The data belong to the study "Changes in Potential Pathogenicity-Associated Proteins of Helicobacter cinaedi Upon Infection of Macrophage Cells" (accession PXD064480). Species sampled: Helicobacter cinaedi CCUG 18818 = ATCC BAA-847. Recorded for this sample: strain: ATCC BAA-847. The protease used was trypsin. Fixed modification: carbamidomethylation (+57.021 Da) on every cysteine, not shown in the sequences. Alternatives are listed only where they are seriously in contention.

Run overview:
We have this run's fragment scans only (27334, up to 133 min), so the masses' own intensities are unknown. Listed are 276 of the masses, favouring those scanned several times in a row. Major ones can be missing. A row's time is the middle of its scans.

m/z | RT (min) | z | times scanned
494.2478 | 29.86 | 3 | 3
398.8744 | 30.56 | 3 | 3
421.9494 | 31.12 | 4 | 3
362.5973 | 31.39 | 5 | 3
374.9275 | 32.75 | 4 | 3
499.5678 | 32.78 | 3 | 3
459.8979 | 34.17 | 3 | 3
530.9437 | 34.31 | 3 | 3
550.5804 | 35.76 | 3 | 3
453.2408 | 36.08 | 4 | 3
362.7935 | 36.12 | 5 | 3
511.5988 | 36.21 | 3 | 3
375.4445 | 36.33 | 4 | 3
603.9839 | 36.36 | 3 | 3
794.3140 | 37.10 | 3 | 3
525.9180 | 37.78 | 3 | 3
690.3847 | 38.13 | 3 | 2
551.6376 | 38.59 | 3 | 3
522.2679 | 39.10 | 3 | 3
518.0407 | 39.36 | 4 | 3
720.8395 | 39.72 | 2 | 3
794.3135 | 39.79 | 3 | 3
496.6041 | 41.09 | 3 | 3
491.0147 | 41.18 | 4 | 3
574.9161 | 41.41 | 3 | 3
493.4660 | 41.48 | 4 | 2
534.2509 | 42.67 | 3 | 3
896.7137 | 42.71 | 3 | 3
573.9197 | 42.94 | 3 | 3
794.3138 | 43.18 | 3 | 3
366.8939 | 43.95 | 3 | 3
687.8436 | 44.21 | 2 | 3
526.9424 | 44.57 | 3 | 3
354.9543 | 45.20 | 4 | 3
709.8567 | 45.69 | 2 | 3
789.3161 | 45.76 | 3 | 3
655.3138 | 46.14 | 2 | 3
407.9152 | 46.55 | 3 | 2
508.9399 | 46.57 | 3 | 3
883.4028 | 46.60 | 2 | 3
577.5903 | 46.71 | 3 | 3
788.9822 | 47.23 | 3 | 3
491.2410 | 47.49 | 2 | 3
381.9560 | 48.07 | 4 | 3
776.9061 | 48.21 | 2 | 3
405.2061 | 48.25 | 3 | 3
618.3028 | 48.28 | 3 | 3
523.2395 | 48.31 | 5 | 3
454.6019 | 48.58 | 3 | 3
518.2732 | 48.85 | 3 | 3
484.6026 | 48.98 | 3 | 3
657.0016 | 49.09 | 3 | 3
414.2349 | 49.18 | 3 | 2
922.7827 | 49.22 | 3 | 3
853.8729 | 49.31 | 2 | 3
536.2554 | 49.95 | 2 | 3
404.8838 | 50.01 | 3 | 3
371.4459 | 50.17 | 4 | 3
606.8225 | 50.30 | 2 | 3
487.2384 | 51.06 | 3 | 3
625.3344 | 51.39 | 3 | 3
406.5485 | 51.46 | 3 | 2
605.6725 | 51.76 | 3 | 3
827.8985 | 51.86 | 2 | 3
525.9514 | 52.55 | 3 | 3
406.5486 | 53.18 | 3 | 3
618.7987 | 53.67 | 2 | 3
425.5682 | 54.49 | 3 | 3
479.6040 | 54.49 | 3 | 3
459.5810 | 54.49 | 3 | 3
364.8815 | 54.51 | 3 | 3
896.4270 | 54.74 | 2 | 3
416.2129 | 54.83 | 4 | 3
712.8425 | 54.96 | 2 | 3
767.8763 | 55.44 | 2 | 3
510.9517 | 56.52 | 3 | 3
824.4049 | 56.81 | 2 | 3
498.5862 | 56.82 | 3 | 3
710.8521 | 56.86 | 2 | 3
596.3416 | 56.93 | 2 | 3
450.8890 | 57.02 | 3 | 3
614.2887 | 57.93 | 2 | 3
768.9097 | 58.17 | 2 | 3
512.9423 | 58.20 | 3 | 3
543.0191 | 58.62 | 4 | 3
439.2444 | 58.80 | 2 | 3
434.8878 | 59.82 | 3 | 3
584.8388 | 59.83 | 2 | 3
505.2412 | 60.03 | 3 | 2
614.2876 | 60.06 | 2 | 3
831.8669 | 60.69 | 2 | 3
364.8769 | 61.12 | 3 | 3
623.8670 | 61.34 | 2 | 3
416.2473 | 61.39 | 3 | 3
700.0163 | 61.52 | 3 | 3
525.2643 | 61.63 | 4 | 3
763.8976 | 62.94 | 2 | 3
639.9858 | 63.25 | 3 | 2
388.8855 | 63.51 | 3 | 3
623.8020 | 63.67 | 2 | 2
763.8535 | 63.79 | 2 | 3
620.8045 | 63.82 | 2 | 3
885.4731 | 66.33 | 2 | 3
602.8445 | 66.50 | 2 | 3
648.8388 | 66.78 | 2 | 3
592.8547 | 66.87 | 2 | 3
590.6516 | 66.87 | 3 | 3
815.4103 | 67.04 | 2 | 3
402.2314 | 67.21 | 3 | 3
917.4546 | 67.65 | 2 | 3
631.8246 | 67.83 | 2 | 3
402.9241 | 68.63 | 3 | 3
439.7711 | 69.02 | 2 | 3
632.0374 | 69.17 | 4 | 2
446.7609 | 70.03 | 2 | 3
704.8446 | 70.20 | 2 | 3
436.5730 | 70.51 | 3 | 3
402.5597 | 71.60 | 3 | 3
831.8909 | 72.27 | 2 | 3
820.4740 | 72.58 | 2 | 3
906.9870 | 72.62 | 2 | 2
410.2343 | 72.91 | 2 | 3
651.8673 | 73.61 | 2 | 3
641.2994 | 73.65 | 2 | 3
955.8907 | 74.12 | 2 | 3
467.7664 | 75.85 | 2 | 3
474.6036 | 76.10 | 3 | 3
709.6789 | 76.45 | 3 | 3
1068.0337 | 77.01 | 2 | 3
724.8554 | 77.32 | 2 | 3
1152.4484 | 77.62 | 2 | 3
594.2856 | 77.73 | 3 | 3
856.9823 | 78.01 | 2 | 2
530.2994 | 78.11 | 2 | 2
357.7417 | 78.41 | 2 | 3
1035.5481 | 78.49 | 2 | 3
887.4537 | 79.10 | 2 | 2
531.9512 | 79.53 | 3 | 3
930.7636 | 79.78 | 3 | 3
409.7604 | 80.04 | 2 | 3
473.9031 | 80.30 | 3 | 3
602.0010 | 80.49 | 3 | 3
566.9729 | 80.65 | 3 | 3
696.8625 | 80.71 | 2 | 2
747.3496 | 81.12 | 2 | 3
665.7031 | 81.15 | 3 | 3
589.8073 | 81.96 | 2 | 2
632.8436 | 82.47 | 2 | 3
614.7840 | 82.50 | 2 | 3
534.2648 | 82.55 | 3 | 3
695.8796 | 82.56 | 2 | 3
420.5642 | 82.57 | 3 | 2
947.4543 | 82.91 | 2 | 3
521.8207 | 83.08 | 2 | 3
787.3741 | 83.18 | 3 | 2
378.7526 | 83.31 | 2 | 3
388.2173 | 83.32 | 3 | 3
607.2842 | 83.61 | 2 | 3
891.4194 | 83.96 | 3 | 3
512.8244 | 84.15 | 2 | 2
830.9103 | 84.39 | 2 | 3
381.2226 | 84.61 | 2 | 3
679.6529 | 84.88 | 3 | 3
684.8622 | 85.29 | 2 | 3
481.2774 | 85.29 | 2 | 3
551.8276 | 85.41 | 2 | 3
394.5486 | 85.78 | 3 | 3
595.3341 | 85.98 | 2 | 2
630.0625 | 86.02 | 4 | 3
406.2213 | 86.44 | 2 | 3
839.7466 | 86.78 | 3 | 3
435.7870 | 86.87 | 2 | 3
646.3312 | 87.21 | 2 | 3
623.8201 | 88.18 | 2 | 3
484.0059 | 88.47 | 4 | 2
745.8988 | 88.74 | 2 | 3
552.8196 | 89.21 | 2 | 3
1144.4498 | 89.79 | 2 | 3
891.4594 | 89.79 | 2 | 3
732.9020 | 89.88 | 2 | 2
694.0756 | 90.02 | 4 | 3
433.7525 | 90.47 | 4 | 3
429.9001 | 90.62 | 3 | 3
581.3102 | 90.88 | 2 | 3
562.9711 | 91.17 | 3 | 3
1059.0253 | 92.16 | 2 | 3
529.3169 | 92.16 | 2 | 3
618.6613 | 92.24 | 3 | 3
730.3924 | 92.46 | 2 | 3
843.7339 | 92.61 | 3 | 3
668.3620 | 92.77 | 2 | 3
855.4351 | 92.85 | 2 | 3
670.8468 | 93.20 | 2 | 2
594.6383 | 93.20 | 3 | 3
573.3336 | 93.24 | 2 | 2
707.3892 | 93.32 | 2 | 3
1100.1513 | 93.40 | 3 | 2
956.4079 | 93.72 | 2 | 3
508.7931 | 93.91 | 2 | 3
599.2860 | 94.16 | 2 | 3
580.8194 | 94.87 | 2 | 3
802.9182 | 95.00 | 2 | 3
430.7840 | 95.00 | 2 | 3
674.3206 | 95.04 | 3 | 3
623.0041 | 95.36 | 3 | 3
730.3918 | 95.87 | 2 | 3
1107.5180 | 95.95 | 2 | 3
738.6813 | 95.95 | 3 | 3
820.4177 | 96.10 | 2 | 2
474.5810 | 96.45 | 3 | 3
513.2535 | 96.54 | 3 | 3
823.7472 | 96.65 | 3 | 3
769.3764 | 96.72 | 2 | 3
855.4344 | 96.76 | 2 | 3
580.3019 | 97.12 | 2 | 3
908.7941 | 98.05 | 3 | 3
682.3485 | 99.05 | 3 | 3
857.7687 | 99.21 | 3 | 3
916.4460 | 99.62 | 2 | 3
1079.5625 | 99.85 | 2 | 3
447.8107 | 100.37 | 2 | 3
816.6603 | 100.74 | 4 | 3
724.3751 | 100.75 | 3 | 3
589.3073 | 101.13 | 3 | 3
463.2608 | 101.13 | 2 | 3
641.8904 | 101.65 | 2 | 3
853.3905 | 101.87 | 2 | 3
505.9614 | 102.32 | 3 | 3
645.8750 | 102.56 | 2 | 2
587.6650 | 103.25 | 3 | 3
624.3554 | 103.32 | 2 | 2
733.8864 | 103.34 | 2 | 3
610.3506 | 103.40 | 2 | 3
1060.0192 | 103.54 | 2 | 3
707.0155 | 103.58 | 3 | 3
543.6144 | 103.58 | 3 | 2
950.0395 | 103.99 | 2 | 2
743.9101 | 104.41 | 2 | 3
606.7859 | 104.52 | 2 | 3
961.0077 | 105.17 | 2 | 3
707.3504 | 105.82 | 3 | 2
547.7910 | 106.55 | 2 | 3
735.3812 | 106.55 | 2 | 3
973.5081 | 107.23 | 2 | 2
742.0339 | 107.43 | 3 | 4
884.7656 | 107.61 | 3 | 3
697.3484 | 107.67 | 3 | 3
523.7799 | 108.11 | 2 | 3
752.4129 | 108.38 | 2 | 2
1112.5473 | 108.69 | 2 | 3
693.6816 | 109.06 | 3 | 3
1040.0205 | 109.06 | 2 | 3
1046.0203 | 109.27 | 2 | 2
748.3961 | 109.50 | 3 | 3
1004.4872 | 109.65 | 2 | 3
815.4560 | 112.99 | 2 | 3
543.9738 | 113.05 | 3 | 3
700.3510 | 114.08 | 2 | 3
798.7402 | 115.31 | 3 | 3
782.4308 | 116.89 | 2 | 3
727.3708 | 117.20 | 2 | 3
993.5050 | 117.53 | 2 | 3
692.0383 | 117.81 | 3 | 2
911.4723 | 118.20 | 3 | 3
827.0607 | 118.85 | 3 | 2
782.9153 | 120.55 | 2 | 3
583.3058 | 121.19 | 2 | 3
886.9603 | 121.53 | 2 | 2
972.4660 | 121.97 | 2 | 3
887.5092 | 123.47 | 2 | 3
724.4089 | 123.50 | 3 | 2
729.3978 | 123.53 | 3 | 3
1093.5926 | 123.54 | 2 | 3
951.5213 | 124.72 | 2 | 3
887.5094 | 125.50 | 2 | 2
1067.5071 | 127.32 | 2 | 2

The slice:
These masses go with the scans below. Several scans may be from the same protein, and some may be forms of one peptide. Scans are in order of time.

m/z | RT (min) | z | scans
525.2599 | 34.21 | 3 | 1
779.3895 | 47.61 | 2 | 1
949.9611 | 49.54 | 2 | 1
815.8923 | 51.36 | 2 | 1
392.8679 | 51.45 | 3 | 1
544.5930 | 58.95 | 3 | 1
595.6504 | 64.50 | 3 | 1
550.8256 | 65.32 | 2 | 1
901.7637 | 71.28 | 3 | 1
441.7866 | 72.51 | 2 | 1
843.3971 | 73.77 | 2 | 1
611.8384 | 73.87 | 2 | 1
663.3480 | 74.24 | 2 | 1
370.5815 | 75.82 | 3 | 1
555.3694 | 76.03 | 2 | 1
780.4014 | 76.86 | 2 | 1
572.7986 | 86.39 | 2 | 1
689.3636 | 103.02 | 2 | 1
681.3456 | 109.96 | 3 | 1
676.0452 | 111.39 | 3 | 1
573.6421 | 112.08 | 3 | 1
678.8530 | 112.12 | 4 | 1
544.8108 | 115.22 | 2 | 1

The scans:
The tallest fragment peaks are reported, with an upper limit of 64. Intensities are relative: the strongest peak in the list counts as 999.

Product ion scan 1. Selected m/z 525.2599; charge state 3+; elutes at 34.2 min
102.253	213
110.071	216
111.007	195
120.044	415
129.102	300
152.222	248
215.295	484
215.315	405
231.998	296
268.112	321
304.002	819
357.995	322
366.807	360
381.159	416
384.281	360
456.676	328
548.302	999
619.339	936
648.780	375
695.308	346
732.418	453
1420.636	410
Interpreted peaks:
y5 548.302
y6 619.339
y7 732.418
b6 695.308
y1-H2O 129.102
Imm-H 110.071
Hits:
- NEHLNSM(+15.99)IATTQAK - fairly confident, 90%
Source protein: Nickel cobalt outer membrane efflux protein (HCBAA847_0278, A0AAI8QGB9)

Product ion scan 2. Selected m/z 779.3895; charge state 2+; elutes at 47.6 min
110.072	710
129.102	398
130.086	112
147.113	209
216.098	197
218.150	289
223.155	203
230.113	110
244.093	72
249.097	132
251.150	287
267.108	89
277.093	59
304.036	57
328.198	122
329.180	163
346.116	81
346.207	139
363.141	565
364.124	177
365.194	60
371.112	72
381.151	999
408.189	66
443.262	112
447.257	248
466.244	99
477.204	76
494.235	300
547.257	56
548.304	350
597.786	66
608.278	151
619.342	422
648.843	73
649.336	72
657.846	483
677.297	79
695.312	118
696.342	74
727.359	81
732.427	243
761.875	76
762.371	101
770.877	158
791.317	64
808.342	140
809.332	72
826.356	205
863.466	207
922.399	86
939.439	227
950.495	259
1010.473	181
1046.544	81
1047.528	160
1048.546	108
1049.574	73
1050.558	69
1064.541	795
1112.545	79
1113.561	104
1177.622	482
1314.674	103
Against scan 1, the neutral mass is about 15.99 Da lighter. Recurring here: that scan's b6, y5, y6 and y7.
Interpreted peaks:
y1 147.113
y2 218.150
y3 346.207
y4 447.257
y5 548.304
y6 619.342
y7 732.427
y8 863.466
y9 950.495
y10 1064.541
y11 1177.622
y12 1314.674
y12++ 657.846
b2 244.093
b3 381.151
b4 494.235
b5 608.278
b6 695.312
b7 826.356
b8 939.439
b9 1010.473
y1-H2O 129.102
y1-NH3 130.086
y3-H2O 328.198
y3-NH3 329.180
y12-H2O++ 648.843
y12-NH3++ 649.336
b3-H2O 363.141
b3-NH3 364.124
b4-NH3 477.204
b6-H2O 677.297
b7-H2O 808.342
b7-NH3 809.332
b8-NH3 922.399
b10-H2O++ 547.257
b11-H2O++ 597.786
a2 216.098
a4 466.244
precursor-NH3++ 770.877
internal-HL-CO 223.155
internal-TQ 230.113
internal-EH-H2O 249.097
internal-HL 251.150
internal-EH 267.108
internal-HLN 365.194
Imm-H 110.072
Hits:
- NEHLNSMIATTQAK - confident, 99%
Source protein: Nickel cobalt outer membrane efflux protein (HCBAA847_0278, A0AAI8QGB9)

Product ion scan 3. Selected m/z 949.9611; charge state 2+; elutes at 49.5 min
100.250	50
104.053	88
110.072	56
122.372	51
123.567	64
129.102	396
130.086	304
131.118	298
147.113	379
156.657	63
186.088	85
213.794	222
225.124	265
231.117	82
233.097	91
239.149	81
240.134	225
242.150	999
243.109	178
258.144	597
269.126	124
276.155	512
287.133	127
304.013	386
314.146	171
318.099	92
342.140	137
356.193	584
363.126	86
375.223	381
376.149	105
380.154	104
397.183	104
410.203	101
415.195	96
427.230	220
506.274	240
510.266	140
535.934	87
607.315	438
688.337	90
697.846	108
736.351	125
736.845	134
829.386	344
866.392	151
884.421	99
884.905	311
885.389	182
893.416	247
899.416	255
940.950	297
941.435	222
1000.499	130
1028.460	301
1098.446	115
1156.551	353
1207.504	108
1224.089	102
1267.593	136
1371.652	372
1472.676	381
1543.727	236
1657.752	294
Interpreted peaks:
y1 147.113
y2 276.155
y3 375.223
y5 607.315
y6 736.351
y7 899.416
y8 1028.460
y9 1156.551
y11 1371.652
y12 1472.676
y12++ 736.845
y13 1543.727
y14 1657.752
y14++ 829.386
y15++ 893.416
b2 242.150
b3 356.193
b4 427.230
b9 1000.499
y1-H2O 129.102
y1-NH3 130.086
y2-H2O 258.144
y10-NH3 1267.593
y15-H2O++ 884.421
y15-NH3++ 884.905
b2-NH3 225.124
b4-NH3 410.203
b5-H2O 510.266
b12-H2O++ 688.337
precursor-H2O++ 940.950
precursor-NH3++ 941.435
internal-NA 186.088
internal-MV 231.117
internal-TM 233.097
internal-QN 243.109
internal-NAT-H2O 269.126
internal-NAT 287.133
internal-QNA 314.146
internal-QNAT 415.195
Imm-M 104.053
Hits:
- IQNATSQKEYETMVEK - confident, 99%
Source protein: anthranilate synthase (trpE_2, A0AAI8MLN8)

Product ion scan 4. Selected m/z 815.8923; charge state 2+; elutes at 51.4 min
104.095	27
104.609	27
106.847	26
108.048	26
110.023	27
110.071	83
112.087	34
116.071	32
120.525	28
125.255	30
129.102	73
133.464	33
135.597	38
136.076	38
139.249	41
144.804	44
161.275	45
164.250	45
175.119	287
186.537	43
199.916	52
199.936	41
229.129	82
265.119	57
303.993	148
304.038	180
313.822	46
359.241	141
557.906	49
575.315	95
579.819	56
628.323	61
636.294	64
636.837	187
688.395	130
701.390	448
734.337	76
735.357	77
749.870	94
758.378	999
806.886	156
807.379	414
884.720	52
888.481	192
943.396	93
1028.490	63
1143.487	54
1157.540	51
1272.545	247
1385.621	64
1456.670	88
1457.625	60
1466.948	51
Interpreted peaks:
y1 175.119
y3 359.241
y5 575.315
y6 688.395
y8 888.481
y10++ 579.819
y11++ 636.837
y13++ 758.378
b8 943.396
b11 1272.545
b12 1385.621
b13 1456.670
y2-NH3 229.129
y11-NH3++ 628.323
y13-NH3++ 749.870
precursor-H2O++ 806.886
precursor-NH3++ 807.379
Imm-R-NH3 112.087
Hits:
- DNENNRAELSEIAR - confident, 99%
Source protein: Nickel cobalt outer membrane efflux protein (HCBAA847_0278, A0AAI8QGB9)

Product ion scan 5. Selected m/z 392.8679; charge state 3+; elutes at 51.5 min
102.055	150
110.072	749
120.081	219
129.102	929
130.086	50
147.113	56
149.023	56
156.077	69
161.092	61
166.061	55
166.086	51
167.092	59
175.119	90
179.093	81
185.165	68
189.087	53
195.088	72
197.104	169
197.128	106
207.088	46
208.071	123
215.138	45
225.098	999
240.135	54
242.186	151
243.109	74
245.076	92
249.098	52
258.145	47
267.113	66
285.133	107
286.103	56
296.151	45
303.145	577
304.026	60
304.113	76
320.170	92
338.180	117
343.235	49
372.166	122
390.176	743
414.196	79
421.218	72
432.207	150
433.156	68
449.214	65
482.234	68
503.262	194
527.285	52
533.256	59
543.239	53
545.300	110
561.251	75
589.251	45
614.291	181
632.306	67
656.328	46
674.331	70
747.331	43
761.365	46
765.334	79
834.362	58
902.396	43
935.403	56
Interpreted peaks:
y1 166.086
y2 303.145
y3 390.176
y4 503.262
y5 632.306
y6 747.331
y7 834.362
y8 935.403
b2 242.186
b3 343.235
b5 545.300
b6 674.331
y2-H2O 285.133
y3-H2O 372.166
y5-H2O 614.291
b5-H2O 527.285
b6-H2O 656.328
internal-TS-CO 161.092
internal-TS 189.087
internal-SH-CO 197.104
internal-SH-H2O 207.088
internal-SH 225.098
internal-DE 245.076
internal-TSD-H2O 286.103
internal-TSD 304.113
internal-ISH-H2O 320.170
internal-ISH 338.180
internal-KTSD 432.207
internal-TSDE 433.156
Imm-E 102.055
Imm-H 110.072
Imm-F 120.081
Hits:
- LKTSDEISHF - confident, 99%
Source protein: anthranilate synthase (trpE_2, A0AAI8MLN8)

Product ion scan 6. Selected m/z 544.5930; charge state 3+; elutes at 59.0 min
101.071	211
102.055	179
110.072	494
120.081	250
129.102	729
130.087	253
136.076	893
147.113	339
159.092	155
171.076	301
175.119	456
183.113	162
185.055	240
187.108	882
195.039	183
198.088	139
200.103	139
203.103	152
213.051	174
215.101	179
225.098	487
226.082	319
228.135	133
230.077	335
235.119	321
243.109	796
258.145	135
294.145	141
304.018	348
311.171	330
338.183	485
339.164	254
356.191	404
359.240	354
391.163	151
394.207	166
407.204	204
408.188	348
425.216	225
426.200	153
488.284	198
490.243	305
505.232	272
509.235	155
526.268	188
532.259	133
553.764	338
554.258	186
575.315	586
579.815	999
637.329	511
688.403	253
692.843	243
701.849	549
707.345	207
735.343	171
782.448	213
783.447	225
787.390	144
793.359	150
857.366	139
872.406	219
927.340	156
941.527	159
Against scan 4, this peptide measures about 0.99 Da heavier. Recurring here: that scan's y1, y3, y5, y6 and y10++. Shifted by that mass, divided by the ion's charge: that scan's y11++ to 637.329.
Interpreted peaks:
y1 175.119
y3 359.240
y4 488.284
y5 575.315
y6 688.403
y10++ 579.815
y11++ 637.329
y12++ 701.849
b2 230.077
y12-H2O++ 692.843
b2-NH3 213.051
b8-NH3 927.340
Imm-E 102.055
Hits:
- DNEN(+0.98)NRAELSEIAR - fairly confident, 90%
Source protein: Nickel cobalt outer membrane efflux protein (HCBAA847_0278, A0AAI8QGB9)

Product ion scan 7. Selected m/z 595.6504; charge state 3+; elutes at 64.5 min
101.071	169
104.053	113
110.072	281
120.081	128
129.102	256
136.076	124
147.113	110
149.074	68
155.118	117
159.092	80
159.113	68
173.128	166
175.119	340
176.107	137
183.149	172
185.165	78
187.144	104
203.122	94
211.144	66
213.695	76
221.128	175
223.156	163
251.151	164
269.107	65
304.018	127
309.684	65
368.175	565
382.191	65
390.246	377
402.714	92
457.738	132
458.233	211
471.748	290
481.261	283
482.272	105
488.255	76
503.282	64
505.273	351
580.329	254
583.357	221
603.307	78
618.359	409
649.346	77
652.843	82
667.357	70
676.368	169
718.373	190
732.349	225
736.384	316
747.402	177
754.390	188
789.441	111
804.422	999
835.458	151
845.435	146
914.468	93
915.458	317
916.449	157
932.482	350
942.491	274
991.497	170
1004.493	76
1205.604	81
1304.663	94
Interpreted peaks:
y1 175.119
y3 390.246
y4 505.273
y5 618.359
y5++ 309.684
y6 747.402
y7 804.422
y7++ 402.714
y8 932.482
y11 1205.604
y11++ 603.307
y12 1304.663
y12++ 652.843
b3 368.175
b4 481.261
b5 580.329
b6 667.357
b7 754.390
y4-NH3 488.255
y8-H2O 914.468
y8-NH3 915.458
y8-H2O++ 457.738
y8-NH3++ 458.233
b6-H2O 649.346
b7-H2O 736.384
b8-H2O 835.458
a2 203.122
internal-HI-CO 223.156
internal-HI 251.151
internal-MH 269.107
internal-MHI 382.191
Imm-Q 101.071
Imm-M 104.053
Imm-H 110.072
Hits:
- VMHIVSSVQGELDSKR - confident, 99%
Source protein: anthranilate synthase (trpE_2, A0AAI8MLN8)

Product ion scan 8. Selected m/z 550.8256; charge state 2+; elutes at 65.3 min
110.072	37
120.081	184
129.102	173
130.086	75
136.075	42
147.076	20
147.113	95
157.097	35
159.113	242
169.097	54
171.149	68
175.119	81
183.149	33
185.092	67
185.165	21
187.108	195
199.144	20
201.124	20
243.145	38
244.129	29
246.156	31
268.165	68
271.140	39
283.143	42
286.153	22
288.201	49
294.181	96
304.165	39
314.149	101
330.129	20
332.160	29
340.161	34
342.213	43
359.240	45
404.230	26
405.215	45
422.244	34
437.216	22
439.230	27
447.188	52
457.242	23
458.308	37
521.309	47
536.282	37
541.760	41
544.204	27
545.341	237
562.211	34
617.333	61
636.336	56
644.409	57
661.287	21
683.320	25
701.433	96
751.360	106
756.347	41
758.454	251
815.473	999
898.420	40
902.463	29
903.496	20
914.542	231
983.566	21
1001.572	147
Interpreted peaks:
y1 175.119
y2 246.156
y3 359.240
y4 458.308
y5 545.341
y6 644.409
y7 701.433
y8 758.454
y9 815.473
y10 914.542
y11 1001.572
b2 187.108
b6 457.242
y3-NH3 342.213
y11-H2O 983.566
b2-H2O 169.097
b3-H2O 268.165
b6-H2O 439.230
a2 159.113
internal-VG-CO 129.102
internal-VG 157.097
internal-SVG 244.129
internal-VGGG 271.140
Hits:
- VSVGGGVSVIAR - confident, 99%
Source protein: anthranilate synthase (trpE_2, A0AAI8MLN8)

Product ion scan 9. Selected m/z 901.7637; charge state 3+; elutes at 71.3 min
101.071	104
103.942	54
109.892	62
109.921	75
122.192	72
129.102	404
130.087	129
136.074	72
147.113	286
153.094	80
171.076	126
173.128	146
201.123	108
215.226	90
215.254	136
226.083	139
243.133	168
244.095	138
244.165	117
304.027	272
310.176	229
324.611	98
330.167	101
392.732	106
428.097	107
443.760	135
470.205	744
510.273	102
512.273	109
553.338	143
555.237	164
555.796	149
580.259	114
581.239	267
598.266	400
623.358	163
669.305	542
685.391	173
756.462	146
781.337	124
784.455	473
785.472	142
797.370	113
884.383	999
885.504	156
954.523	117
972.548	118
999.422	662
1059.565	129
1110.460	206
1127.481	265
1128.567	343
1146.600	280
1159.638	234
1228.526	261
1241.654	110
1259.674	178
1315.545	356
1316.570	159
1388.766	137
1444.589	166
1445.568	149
Interpreted peaks:
y1 147.113
y2 310.176
y3 470.205
y4 598.266
y5 669.305
y6 797.370
y7 884.383
y8 999.422
y9 1127.481
y10 1228.526
y11 1315.545
y12 1444.589
b6 685.391
b7 784.455
b7++ 392.732
b8 885.504
b9 972.548
b10 1059.565
b11 1146.600
b12 1259.674
y1-H2O 129.102
y1-NH3 130.087
y4-H2O 580.259
y4-NH3 581.239
y9-NH3 1110.460
y9-H2O++ 555.237
b5-H2O 553.338
b9-H2O 954.523
b12-H2O 1241.654
a7 756.462
internal-SL-CO 173.128
internal-SL 201.123
internal-LE 243.133
internal-QD 244.095
internal-LES 330.167
Imm-Q 101.071
Imm-Y 136.074
Hits:
- KLESLNVTSSSLESTQDSQAQCYK - confident, 99%
Source protein: anthranilate synthase (trpE_2, A0AAI8MLN8)

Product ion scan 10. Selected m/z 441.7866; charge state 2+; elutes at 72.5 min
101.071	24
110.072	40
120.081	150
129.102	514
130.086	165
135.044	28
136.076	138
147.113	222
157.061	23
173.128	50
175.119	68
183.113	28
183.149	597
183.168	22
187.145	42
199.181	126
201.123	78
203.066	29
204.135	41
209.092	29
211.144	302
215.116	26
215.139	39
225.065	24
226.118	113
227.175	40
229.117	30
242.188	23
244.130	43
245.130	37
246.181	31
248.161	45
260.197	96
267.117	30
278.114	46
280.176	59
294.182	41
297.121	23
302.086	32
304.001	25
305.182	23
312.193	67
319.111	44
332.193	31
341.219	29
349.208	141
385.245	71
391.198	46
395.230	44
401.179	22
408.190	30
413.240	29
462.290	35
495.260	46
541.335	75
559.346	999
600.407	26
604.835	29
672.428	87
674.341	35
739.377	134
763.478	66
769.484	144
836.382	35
Interpreted peaks:
y1 147.113
y2 248.161
y3 349.208
y4 462.290
y5 559.346
y5++ 280.176
y6 672.428
y7 769.484
y7++ 385.245
b2 211.144
y1-H2O 129.102
y1-NH3 130.086
y5-H2O 541.335
a2 183.149
internal-LT-CO 187.145
internal-LT 215.139
internal-PLT-H2O 294.182
internal-PLT 312.193
internal-PLTT 413.240
Hits:
- IPIPLTTK - confident, 99%
Source protein: Nickel cobalt outer membrane efflux protein (HCBAA847_0278, A0AAI8QGB9)

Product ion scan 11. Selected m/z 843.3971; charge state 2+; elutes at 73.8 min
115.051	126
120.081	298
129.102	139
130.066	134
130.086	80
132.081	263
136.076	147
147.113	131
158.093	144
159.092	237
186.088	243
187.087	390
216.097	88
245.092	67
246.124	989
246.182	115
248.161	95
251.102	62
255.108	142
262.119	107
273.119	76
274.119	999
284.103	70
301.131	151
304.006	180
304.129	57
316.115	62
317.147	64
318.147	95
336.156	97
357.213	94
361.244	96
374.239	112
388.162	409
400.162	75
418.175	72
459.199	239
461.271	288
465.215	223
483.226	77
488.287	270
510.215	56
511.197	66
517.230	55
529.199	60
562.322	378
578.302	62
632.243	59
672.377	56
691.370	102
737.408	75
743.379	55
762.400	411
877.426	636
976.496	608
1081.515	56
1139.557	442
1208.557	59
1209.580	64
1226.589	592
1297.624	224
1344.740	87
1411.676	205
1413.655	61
Interpreted peaks:
y1 147.113
y2 246.182
y3 374.239
y4 461.271
y5 562.322
y7 762.400
y8 877.426
y9 976.496
y10 1139.557
y11 1226.589
y12 1297.624
y13 1411.676
b2 274.119
b3 388.162
b4 459.199
y1-H2O 129.102
y1-NH3 130.086
y3-NH3 357.213
a2 246.124
internal-NA-CO 158.093
internal-NA 186.088
internal-SQ 216.097
internal-SY 251.102
internal-NAS-H2O 255.108
internal-NAS 273.119
internal-WN 301.131
internal-DAE 316.115
internal-TSQ 317.147
Imm-Y 136.076
Imm-W 159.092
Hits:
- SWNASYVDAETSQVK with an M+1 precursor - confident, 99%
Source protein: Nickel cobalt outer membrane efflux protein (HCBAA847_0278, A0AAI8QGB9)

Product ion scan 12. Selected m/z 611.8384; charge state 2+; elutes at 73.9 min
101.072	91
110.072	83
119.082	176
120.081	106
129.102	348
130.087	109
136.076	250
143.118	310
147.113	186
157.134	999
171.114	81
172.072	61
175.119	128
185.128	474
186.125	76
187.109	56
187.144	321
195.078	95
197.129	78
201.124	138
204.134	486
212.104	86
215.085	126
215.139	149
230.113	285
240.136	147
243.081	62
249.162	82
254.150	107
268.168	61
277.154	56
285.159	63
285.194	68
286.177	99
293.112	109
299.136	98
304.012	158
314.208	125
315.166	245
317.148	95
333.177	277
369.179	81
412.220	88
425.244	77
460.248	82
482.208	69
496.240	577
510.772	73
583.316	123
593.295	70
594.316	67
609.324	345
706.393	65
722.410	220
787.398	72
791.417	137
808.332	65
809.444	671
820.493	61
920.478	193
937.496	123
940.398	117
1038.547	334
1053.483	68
Interpreted peaks:
y1 147.113
y2 204.134
y3 333.177
y4 496.240
y5 609.324
y6 722.410
y7 809.444
y8 937.496
y9 1038.547
b2 185.128
b3 286.177
y1-H2O 129.102
y1-NH3 130.087
y2-H2O 186.125
y2-NH3 187.109
y3-H2O 315.166
y8-NH3 920.478
y8-H2O++ 460.248
y9-H2O++ 510.772
b3-H2O 268.168
a2 157.134
internal-LT-CO 187.144
internal-LT-H2O 197.129
internal-SL 201.124
internal-TQ-H2O 212.104
internal-LT 215.139
internal-TQ 230.113
internal-LY 277.154
internal-YE 293.112
internal-TQS-H2O 299.136
internal-SLL 314.208
internal-TQS 317.148
Imm-Q 101.072
Imm-Y 136.076
Hits:
- ALTQSLLYEGK - confident, 99%
Source protein: Nickel cobalt outer membrane efflux protein (HCBAA847_0278, A0AAI8QGB9)

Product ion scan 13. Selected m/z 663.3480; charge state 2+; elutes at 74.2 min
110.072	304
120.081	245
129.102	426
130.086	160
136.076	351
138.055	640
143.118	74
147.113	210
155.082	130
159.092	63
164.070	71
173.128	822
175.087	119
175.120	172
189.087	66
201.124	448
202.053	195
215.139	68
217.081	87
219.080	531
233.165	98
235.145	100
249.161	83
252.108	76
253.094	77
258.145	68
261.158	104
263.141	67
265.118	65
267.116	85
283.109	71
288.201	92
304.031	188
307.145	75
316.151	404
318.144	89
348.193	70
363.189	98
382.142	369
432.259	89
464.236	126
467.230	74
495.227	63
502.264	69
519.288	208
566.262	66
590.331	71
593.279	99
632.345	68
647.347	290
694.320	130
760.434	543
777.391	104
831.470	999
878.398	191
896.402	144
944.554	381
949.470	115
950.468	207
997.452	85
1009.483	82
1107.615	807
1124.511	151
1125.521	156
Interpreted peaks:
y1 175.120
y2 288.201
y4 432.259
y5 519.288
y6 647.347
y7 760.434
y8 831.470
y9 944.554
y10 1107.615
b2 219.080
b3 382.142
b4 495.227
b5 566.262
y5-NH3 502.264
b2-CH4SO 155.082
b3-CH4SO 318.144
a4 467.230
internal-GSI 258.145
internal-YLA 348.193
Imm-Y 136.076
Hits:
- AM(+15.99)YLALQSGSIR - confident, 99%
Source protein: Nickel cobalt outer membrane efflux protein (HCBAA847_0278, A0AAI8QGB9)

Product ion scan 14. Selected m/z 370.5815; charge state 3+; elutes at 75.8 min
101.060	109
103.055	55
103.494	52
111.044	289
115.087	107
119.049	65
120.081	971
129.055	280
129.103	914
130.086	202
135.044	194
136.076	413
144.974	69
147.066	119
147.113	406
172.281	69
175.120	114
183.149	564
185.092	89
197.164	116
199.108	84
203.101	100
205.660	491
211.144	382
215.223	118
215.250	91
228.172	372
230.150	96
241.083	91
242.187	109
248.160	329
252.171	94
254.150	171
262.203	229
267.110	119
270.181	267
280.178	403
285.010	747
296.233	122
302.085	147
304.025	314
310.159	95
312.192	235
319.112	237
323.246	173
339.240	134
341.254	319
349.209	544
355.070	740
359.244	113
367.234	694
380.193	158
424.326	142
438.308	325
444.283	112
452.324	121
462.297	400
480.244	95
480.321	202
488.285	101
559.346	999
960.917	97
Compared with scan 10, this peptide measures about 227.16 Da heavier. Recurring here: that scan's y1, y2, y3, y4, y5 and y5++. Shifted by that mass: scan 10's b2 to 438.308 (b4 here).
Interpreted peaks:
y1 147.113
y2 248.160
y3 349.209
y4 462.297
y5 559.346
y5++ 280.178
b2 228.172
b3 341.254
b4 438.308
y1-H2O 129.103
y1-NH3 130.086
y2-H2O 230.150
y4-H2O 444.283
b2-NH3 211.144
b3-H2O 323.246
internal-PLT 312.192
internal-KIP 339.240
internal-KIPI 452.324
Hits:
- VKIPIPLTTK - confident, 99%
Source protein: Nickel cobalt outer membrane efflux protein (HCBAA847_0278, A0AAI8QGB9)

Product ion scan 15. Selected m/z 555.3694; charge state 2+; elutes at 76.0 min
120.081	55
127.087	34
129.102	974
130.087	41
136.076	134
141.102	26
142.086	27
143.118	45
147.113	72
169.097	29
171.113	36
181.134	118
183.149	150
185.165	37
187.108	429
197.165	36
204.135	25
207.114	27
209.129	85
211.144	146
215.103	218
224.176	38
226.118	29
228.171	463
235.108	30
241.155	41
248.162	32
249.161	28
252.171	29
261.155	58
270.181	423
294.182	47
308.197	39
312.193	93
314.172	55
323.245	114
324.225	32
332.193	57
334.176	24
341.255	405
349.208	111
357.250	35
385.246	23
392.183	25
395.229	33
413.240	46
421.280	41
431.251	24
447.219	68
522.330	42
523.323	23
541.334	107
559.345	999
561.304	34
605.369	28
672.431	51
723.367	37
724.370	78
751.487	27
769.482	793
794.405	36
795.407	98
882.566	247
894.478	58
The same neutral mass as scan 14, at another charge and at about the same time. The peaks in common include that scan's b2, b3, y1, y2, y3 and y5.
Interpreted peaks:
y1 147.113
y2 248.162
y3 349.208
y5 559.345
y6 672.431
y7 769.482
y7++ 385.246
y8 882.566
b2 228.171
b3 341.255
y1-H2O 129.102
y1-NH3 130.087
y5-H2O 541.334
b2-NH3 211.144
b3-H2O 323.245
b3-NH3 324.225
b4-NH3 421.280
internal-PLT-H2O 294.182
internal-PIP 308.197
internal-PLT 312.193
internal-PLTT 413.240
internal-PIPLT 522.330
Hits:
- VKIPIPLTTK - confident, 99%
Source protein: Nickel cobalt outer membrane efflux protein (HCBAA847_0278, A0AAI8QGB9)

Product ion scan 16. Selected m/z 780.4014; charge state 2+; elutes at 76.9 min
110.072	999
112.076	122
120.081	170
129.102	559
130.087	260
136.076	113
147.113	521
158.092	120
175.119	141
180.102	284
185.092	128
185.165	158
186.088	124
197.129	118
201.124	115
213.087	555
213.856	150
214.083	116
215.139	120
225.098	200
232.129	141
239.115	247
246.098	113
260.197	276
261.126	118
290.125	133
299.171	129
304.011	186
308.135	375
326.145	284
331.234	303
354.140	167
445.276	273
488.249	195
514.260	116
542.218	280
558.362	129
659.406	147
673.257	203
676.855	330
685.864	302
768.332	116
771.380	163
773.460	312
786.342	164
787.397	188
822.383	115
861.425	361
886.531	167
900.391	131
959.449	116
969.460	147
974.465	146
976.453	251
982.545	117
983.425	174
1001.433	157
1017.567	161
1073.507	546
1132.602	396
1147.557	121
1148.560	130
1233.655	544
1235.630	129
Interpreted peaks:
y1 147.113
y2 260.197
y3 331.234
y4 445.276
y5 558.362
y6 659.406
y7 773.460
y8 886.531
y9 1017.567
y10 1132.602
y11 1233.655
y12++ 685.864
b3 326.145
b5 542.218
b6 673.257
b7 786.342
b8 900.391
b9 1001.433
y1-H2O 129.102
y1-NH3 130.087
y12-H2O++ 676.855
b3-H2O 308.135
b7-H2O 768.332
b9-H2O 983.425
precursor-NH3++ 771.380
internal-NA-CO 158.092
internal-NA 186.088
internal-TL-H2O 197.129
internal-TL 215.139
internal-SH 225.098
internal-HT 239.115
internal-LNA 299.171
internal-HTD 354.140
Imm-H 110.072
Hits:
- TSHTDMINTLNALK with an M+1 precursor - confident, 99%
Source protein: Nickel cobalt outer membrane efflux protein (HCBAA847_0278, A0AAI8QGB9)

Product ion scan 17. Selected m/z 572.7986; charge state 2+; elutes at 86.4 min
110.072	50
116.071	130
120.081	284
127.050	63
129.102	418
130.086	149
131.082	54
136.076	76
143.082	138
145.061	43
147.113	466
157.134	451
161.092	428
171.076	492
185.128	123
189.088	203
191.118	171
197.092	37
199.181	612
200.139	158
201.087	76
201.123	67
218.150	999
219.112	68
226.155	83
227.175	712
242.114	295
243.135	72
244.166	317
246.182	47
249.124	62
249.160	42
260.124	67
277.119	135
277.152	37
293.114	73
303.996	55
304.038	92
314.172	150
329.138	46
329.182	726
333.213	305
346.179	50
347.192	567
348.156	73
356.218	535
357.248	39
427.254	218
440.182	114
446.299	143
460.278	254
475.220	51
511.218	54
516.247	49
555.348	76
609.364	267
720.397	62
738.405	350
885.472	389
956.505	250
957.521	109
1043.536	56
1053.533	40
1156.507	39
Interpreted peaks:
y1 147.113
y2 246.182
y3 333.213
y4 446.299
y5 609.364
y6 738.405
y7 885.472
y8 956.505
y9 1043.536
b2 189.088
b3 260.124
y1-H2O 129.102
y1-NH3 130.086
y6-H2O 720.397
b2-H2O 171.076
b3-H2O 242.114
a2 161.092
internal-AFE 348.156
internal-FEY 440.182
internal-AFEY 511.218
Imm-F 120.081
Imm-Y 136.076
Hits:
- TSAFEYLSVK - confident, 99%
Source protein: Nickel cobalt outer membrane efflux protein (HCBAA847_0278, A0AAI8QGB9)

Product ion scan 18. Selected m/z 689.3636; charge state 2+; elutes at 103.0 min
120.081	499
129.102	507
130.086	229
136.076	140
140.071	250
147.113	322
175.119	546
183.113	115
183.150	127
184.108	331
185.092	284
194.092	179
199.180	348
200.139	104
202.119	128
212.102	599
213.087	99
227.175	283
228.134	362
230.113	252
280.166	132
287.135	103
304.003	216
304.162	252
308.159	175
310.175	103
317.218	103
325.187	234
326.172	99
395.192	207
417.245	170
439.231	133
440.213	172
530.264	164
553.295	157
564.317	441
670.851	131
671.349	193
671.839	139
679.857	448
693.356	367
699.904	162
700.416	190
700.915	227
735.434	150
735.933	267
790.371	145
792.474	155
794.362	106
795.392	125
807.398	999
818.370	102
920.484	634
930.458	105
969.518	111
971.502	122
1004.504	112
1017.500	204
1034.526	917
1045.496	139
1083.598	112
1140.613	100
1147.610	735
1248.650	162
Interpreted peaks:
y1 175.119
y2 304.162
y3 417.245
y4 564.317
y5 693.356
y6 807.398
y7 920.484
y8 1034.526
y9 1147.610
y10 1248.650
b2 230.113
y2-NH3 287.135
y6-NH3 790.371
y8-NH3 1017.500
b2-H2O 212.102
b2-NH3 213.087
b3-H2O 325.187
b3-NH3 326.172
b4-H2O 439.231
b4-NH3 440.213
b5-NH3 553.295
b7-H2O 795.392
a2 202.119
precursor-H2O++ 679.857
internal-LN-CO 200.139
internal-LN 228.134
Imm-F 120.081
Hits:
- QTLNLNEFIER with an M+1 precursor - confident, 99%
Source protein: Nickel cobalt outer membrane efflux protein (HCBAA847_0278, A0AAI8QGB9)

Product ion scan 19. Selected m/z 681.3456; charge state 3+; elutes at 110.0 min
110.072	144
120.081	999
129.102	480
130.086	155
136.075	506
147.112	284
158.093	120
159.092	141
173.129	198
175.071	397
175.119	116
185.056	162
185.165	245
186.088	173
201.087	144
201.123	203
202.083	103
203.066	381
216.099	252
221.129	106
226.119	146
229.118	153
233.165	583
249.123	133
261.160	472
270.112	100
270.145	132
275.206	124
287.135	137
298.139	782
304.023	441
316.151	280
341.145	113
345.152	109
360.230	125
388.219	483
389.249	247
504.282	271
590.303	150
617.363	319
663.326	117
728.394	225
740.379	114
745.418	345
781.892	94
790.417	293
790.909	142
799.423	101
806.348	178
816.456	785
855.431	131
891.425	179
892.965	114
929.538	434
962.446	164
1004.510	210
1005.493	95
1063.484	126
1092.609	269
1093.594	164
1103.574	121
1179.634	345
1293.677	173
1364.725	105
Interpreted peaks:
y1 147.112
y2 275.206
y3 389.249
y4 504.282
y5 617.363
y6 745.418
y7 816.456
y8 929.538
y9 1092.609
y10 1179.634
y11 1293.677
y12 1364.725
y14++ 790.417
b2 203.066
b3 316.151
y1-H2O 129.102
y1-NH3 130.086
y6-NH3 728.394
y7-NH3 799.423
y14-NH3++ 781.892
y15-NH3++ 855.431
b2-H2O 185.056
b3-H2O 298.139
a2 175.071
internal-NA-CO 158.093
internal-SL-CO 173.129
internal-NA 186.088
internal-SL 201.123
internal-NS 202.083
internal-TN 216.099
internal-FT-CO 221.129
internal-LD 229.118
internal-LF-CO 233.165
internal-FT 249.123
internal-LF 261.160
internal-TNA 287.135
Imm-F 120.081
Imm-Y 136.075
Hits:
- DSLFTNANSYLAQLDNKK - confident, 99%
Source protein: Nickel cobalt outer membrane efflux protein (HCBAA847_0278, A0AAI8QGB9)

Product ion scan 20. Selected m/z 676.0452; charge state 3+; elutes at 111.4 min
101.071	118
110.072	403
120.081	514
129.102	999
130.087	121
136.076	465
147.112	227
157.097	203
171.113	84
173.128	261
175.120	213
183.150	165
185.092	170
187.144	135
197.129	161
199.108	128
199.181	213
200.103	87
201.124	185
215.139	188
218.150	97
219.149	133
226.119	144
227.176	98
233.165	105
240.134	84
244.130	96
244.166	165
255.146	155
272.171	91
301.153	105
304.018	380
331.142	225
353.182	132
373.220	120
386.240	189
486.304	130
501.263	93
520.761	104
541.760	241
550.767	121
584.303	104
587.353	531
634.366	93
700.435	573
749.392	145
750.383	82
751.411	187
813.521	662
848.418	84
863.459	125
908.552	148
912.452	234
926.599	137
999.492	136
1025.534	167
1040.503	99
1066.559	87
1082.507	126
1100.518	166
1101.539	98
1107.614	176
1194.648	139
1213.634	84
Interpreted peaks:
y1 175.120
y2 272.171
y3 373.220
y4 486.304
y5 587.353
y6 700.435
y7 813.521
y8 926.599
b2 185.092
b10 999.492
b11 1100.518
b11++ 550.767
y2-NH3 255.146
b11-H2O 1082.507
b11-H2O++ 541.760
a2 157.097
a3 244.130
Hits:
- SPSGGKELENTILLTLTPR - confident, 99%
Source protein: Nickel cobalt outer membrane efflux protein (HCBAA847_0278, A0AAI8QGB9)

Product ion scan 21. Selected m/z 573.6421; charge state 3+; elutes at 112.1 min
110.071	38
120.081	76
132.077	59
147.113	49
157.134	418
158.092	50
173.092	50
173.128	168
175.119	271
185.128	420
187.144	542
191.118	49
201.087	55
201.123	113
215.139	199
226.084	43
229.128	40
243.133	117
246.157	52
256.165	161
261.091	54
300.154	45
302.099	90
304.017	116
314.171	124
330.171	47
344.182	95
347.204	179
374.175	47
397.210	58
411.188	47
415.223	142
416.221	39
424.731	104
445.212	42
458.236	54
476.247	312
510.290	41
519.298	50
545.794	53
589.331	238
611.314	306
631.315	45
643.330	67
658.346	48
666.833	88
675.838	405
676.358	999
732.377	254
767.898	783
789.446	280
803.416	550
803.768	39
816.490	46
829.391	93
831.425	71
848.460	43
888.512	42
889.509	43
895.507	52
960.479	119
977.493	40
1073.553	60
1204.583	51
Interpreted peaks:
y1 175.119
y4 519.298
y7 848.460
y7++ 424.731
y8 977.493
y9++ 545.794
y10++ 611.314
y11++ 675.838
y12++ 732.377
y13++ 767.898
y14++ 803.416
b2 185.128
b3 256.165
y1-NH3 158.092
y5-NH3 631.315
y7-NH3 831.425
y7-NH3++ 416.221
y8-NH3 960.479
y9-NH3 1073.553
y11-H2O++ 666.833
a2 157.134
internal-SL-CO 173.128
internal-SL 201.123
internal-IE-CO 215.139
internal-IE 243.133
internal-EM 261.091
internal-AIE 314.171
internal-IEM 374.175
internal-AIEM 445.212
Hits:
- IAAIEMIESLESTRR - confident, 99%
Source protein: anthranilate synthase (trpE_2, A0AAI8MLN8)

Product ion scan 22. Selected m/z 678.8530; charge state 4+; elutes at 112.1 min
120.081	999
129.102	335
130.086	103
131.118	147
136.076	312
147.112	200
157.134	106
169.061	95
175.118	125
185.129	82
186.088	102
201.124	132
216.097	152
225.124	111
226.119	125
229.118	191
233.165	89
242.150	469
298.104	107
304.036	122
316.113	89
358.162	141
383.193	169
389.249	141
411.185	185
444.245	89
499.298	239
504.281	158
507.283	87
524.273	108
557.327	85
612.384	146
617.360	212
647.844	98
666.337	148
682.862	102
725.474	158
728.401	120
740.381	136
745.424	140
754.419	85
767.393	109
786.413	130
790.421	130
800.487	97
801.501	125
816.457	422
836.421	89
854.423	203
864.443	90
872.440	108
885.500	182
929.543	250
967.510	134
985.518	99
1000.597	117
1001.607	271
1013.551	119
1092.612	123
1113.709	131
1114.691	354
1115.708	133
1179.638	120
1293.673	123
Interpreted peaks:
y1 147.112
y3 389.249
y4 504.281
y5 617.360
y6 745.424
y7 816.457
y8 929.543
y9 1092.612
y10 1179.638
y11 1293.673
y12++ 682.862
y14++ 790.421
b3 316.113
b8 872.440
b9 985.518
y1-H2O 129.102
y1-NH3 130.086
y6-NH3 728.401
b2-H2O 169.061
b3-H2O 298.104
b4-H2O 411.185
b5-H2O 524.273
b7-H2O 767.393
b8-H2O 854.423
b9-H2O 967.510
internal-LA-CO 157.134
internal-LA 185.129
internal-NA 186.088
internal-SL 201.124
internal-TN 216.097
internal-LD 229.118
internal-QL 242.150
internal-LKDS 444.245
Imm-F 120.081
Imm-Y 136.076
Hits:
- EGEILKDSLFTNANSYLAQLDNKK with an M+1 precursor - fairly confident, 90%
- EGEILKDSLFTN(+0.98)ANSYLAQLDNKK - doubtful, 10%
Either deamidation, or the instrument picked a heavier isotope.
Source protein: Nickel cobalt outer membrane efflux protein (HCBAA847_0278, A0AAI8QGB9)

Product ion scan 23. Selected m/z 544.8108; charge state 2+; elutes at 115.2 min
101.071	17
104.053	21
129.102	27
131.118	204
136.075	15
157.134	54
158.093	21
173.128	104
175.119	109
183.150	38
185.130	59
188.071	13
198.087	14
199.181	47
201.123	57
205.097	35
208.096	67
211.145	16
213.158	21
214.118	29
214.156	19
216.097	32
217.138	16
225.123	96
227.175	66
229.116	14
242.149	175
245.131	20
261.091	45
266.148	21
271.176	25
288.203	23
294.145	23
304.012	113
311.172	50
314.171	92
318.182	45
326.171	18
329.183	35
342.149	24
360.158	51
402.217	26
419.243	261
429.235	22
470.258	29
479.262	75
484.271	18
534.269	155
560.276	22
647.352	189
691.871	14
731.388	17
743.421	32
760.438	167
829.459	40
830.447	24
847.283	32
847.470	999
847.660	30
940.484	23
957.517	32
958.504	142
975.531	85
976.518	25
Interpreted peaks:
y1 175.119
y2 288.203
y3 419.243
y4 534.269
y5 647.352
y6 760.438
y7 847.470
y8 975.531
b2 242.149
b3 329.183
y1-NH3 158.093
y2-NH3 271.176
y3-NH3 402.217
y7-H2O 829.459
y7-NH3 830.447
y8-H2O 957.517
y8-NH3 958.504
y8-H2O++ 479.262
b2-NH3 225.123
b3-H2O 311.172
a2 214.156
internal-SL-CO 173.128
internal-QS-H2O 198.087
internal-LL-CO 199.181
internal-SL 201.123
internal-QS 216.097
internal-ML-CO 217.138
internal-LL 227.175
internal-LD 229.116
internal-ML 245.131
internal-LDM 360.158
internal-SLLD 429.235
Imm-Q 101.071
Imm-M 104.053
Hits:
- IQSLLDMLR - confident, 99%
Source protein: anthranilate synthase (trpE_2, A0AAI8MLN8)

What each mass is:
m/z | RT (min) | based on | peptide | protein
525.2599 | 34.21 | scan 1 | NEHLNSM(+15.99)IATTQAK | Nickel cobalt outer membrane efflux protein (A0AAI8QGB9)
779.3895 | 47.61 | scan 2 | NEHLNSMIATTQAK | Nickel cobalt outer membrane efflux protein (A0AAI8QGB9)
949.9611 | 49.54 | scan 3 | IQNATSQKEYETMVEK | anthranilate synthase (A0AAI8MLN8)
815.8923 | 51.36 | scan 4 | DNENNRAELSEIAR | Nickel cobalt outer membrane efflux protein (A0AAI8QGB9)
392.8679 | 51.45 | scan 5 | LKTSDEISHF | anthranilate synthase (A0AAI8MLN8)
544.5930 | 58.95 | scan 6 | DNEN(+0.98)NRAELSEIAR | Nickel cobalt outer membrane efflux protein (A0AAI8QGB9)
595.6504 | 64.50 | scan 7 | VMHIVSSVQGELDSKR | anthranilate synthase (A0AAI8MLN8)
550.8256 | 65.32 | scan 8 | VSVGGGVSVIAR | anthranilate synthase (A0AAI8MLN8)
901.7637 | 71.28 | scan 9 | KLESLNVTSSSLESTQDSQAQCYK | anthranilate synthase (A0AAI8MLN8)
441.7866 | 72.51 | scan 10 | IPIPLTTK | Nickel cobalt outer membrane efflux protein (A0AAI8QGB9)
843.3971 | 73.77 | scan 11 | SWNASYVDAETSQVK with an M+1 precursor | Nickel cobalt outer membrane efflux protein (A0AAI8QGB9)
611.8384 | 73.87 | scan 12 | ALTQSLLYEGK | Nickel cobalt outer membrane efflux protein (A0AAI8QGB9)
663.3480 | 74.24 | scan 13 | AM(+15.99)YLALQSGSIR | Nickel cobalt outer membrane efflux protein (A0AAI8QGB9)
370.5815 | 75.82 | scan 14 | VKIPIPLTTK | Nickel cobalt outer membrane efflux protein (A0AAI8QGB9)
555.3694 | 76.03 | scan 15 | VKIPIPLTTK | Nickel cobalt outer membrane efflux protein (A0AAI8QGB9)
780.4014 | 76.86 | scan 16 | TSHTDMINTLNALK with an M+1 precursor | Nickel cobalt outer membrane efflux protein (A0AAI8QGB9)
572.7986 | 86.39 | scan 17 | TSAFEYLSVK | Nickel cobalt outer membrane efflux protein (A0AAI8QGB9)
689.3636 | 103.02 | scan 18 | QTLNLNEFIER with an M+1 precursor | Nickel cobalt outer membrane efflux protein (A0AAI8QGB9)
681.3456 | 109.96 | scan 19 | DSLFTNANSYLAQLDNKK | Nickel cobalt outer membrane efflux protein (A0AAI8QGB9)
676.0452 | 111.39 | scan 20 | SPSGGKELENTILLTLTPR | Nickel cobalt outer membrane efflux protein (A0AAI8QGB9)
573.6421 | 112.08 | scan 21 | IAAIEMIESLESTRR | anthranilate synthase (A0AAI8MLN8)
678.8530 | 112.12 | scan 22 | EGEILKDSLFTNANSYLAQLDNKK with an M+1 precursor | Nickel cobalt outer membrane efflux protein (A0AAI8QGB9)
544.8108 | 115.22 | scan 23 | IQSLLDMLR | anthranilate synthase (A0AAI8MLN8)

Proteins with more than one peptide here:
- Scans 1, 2, 4, 6, 10, 11, 12, 13, 14, 15, 16, 17, 18, 19, 20 and 22: 13 peptides of Nickel cobalt outer membrane efflux protein (HCBAA847_0278, A0AAI8QGB9). These scans cover residues 39-49, 62-72, 76-109, 204-217, 300-309, 315-350, 358-371 and 379-402 of its 441 residues.
- Scans 3, 5, 7, 8, 9, 21 and 23: 7 peptides of anthranilate synthase (trpE_2, A0AAI8MLN8). These scans cover residues 221-260, 324-333, 382-393, 402-417, 439-453 and 510-518 of its 545 residues.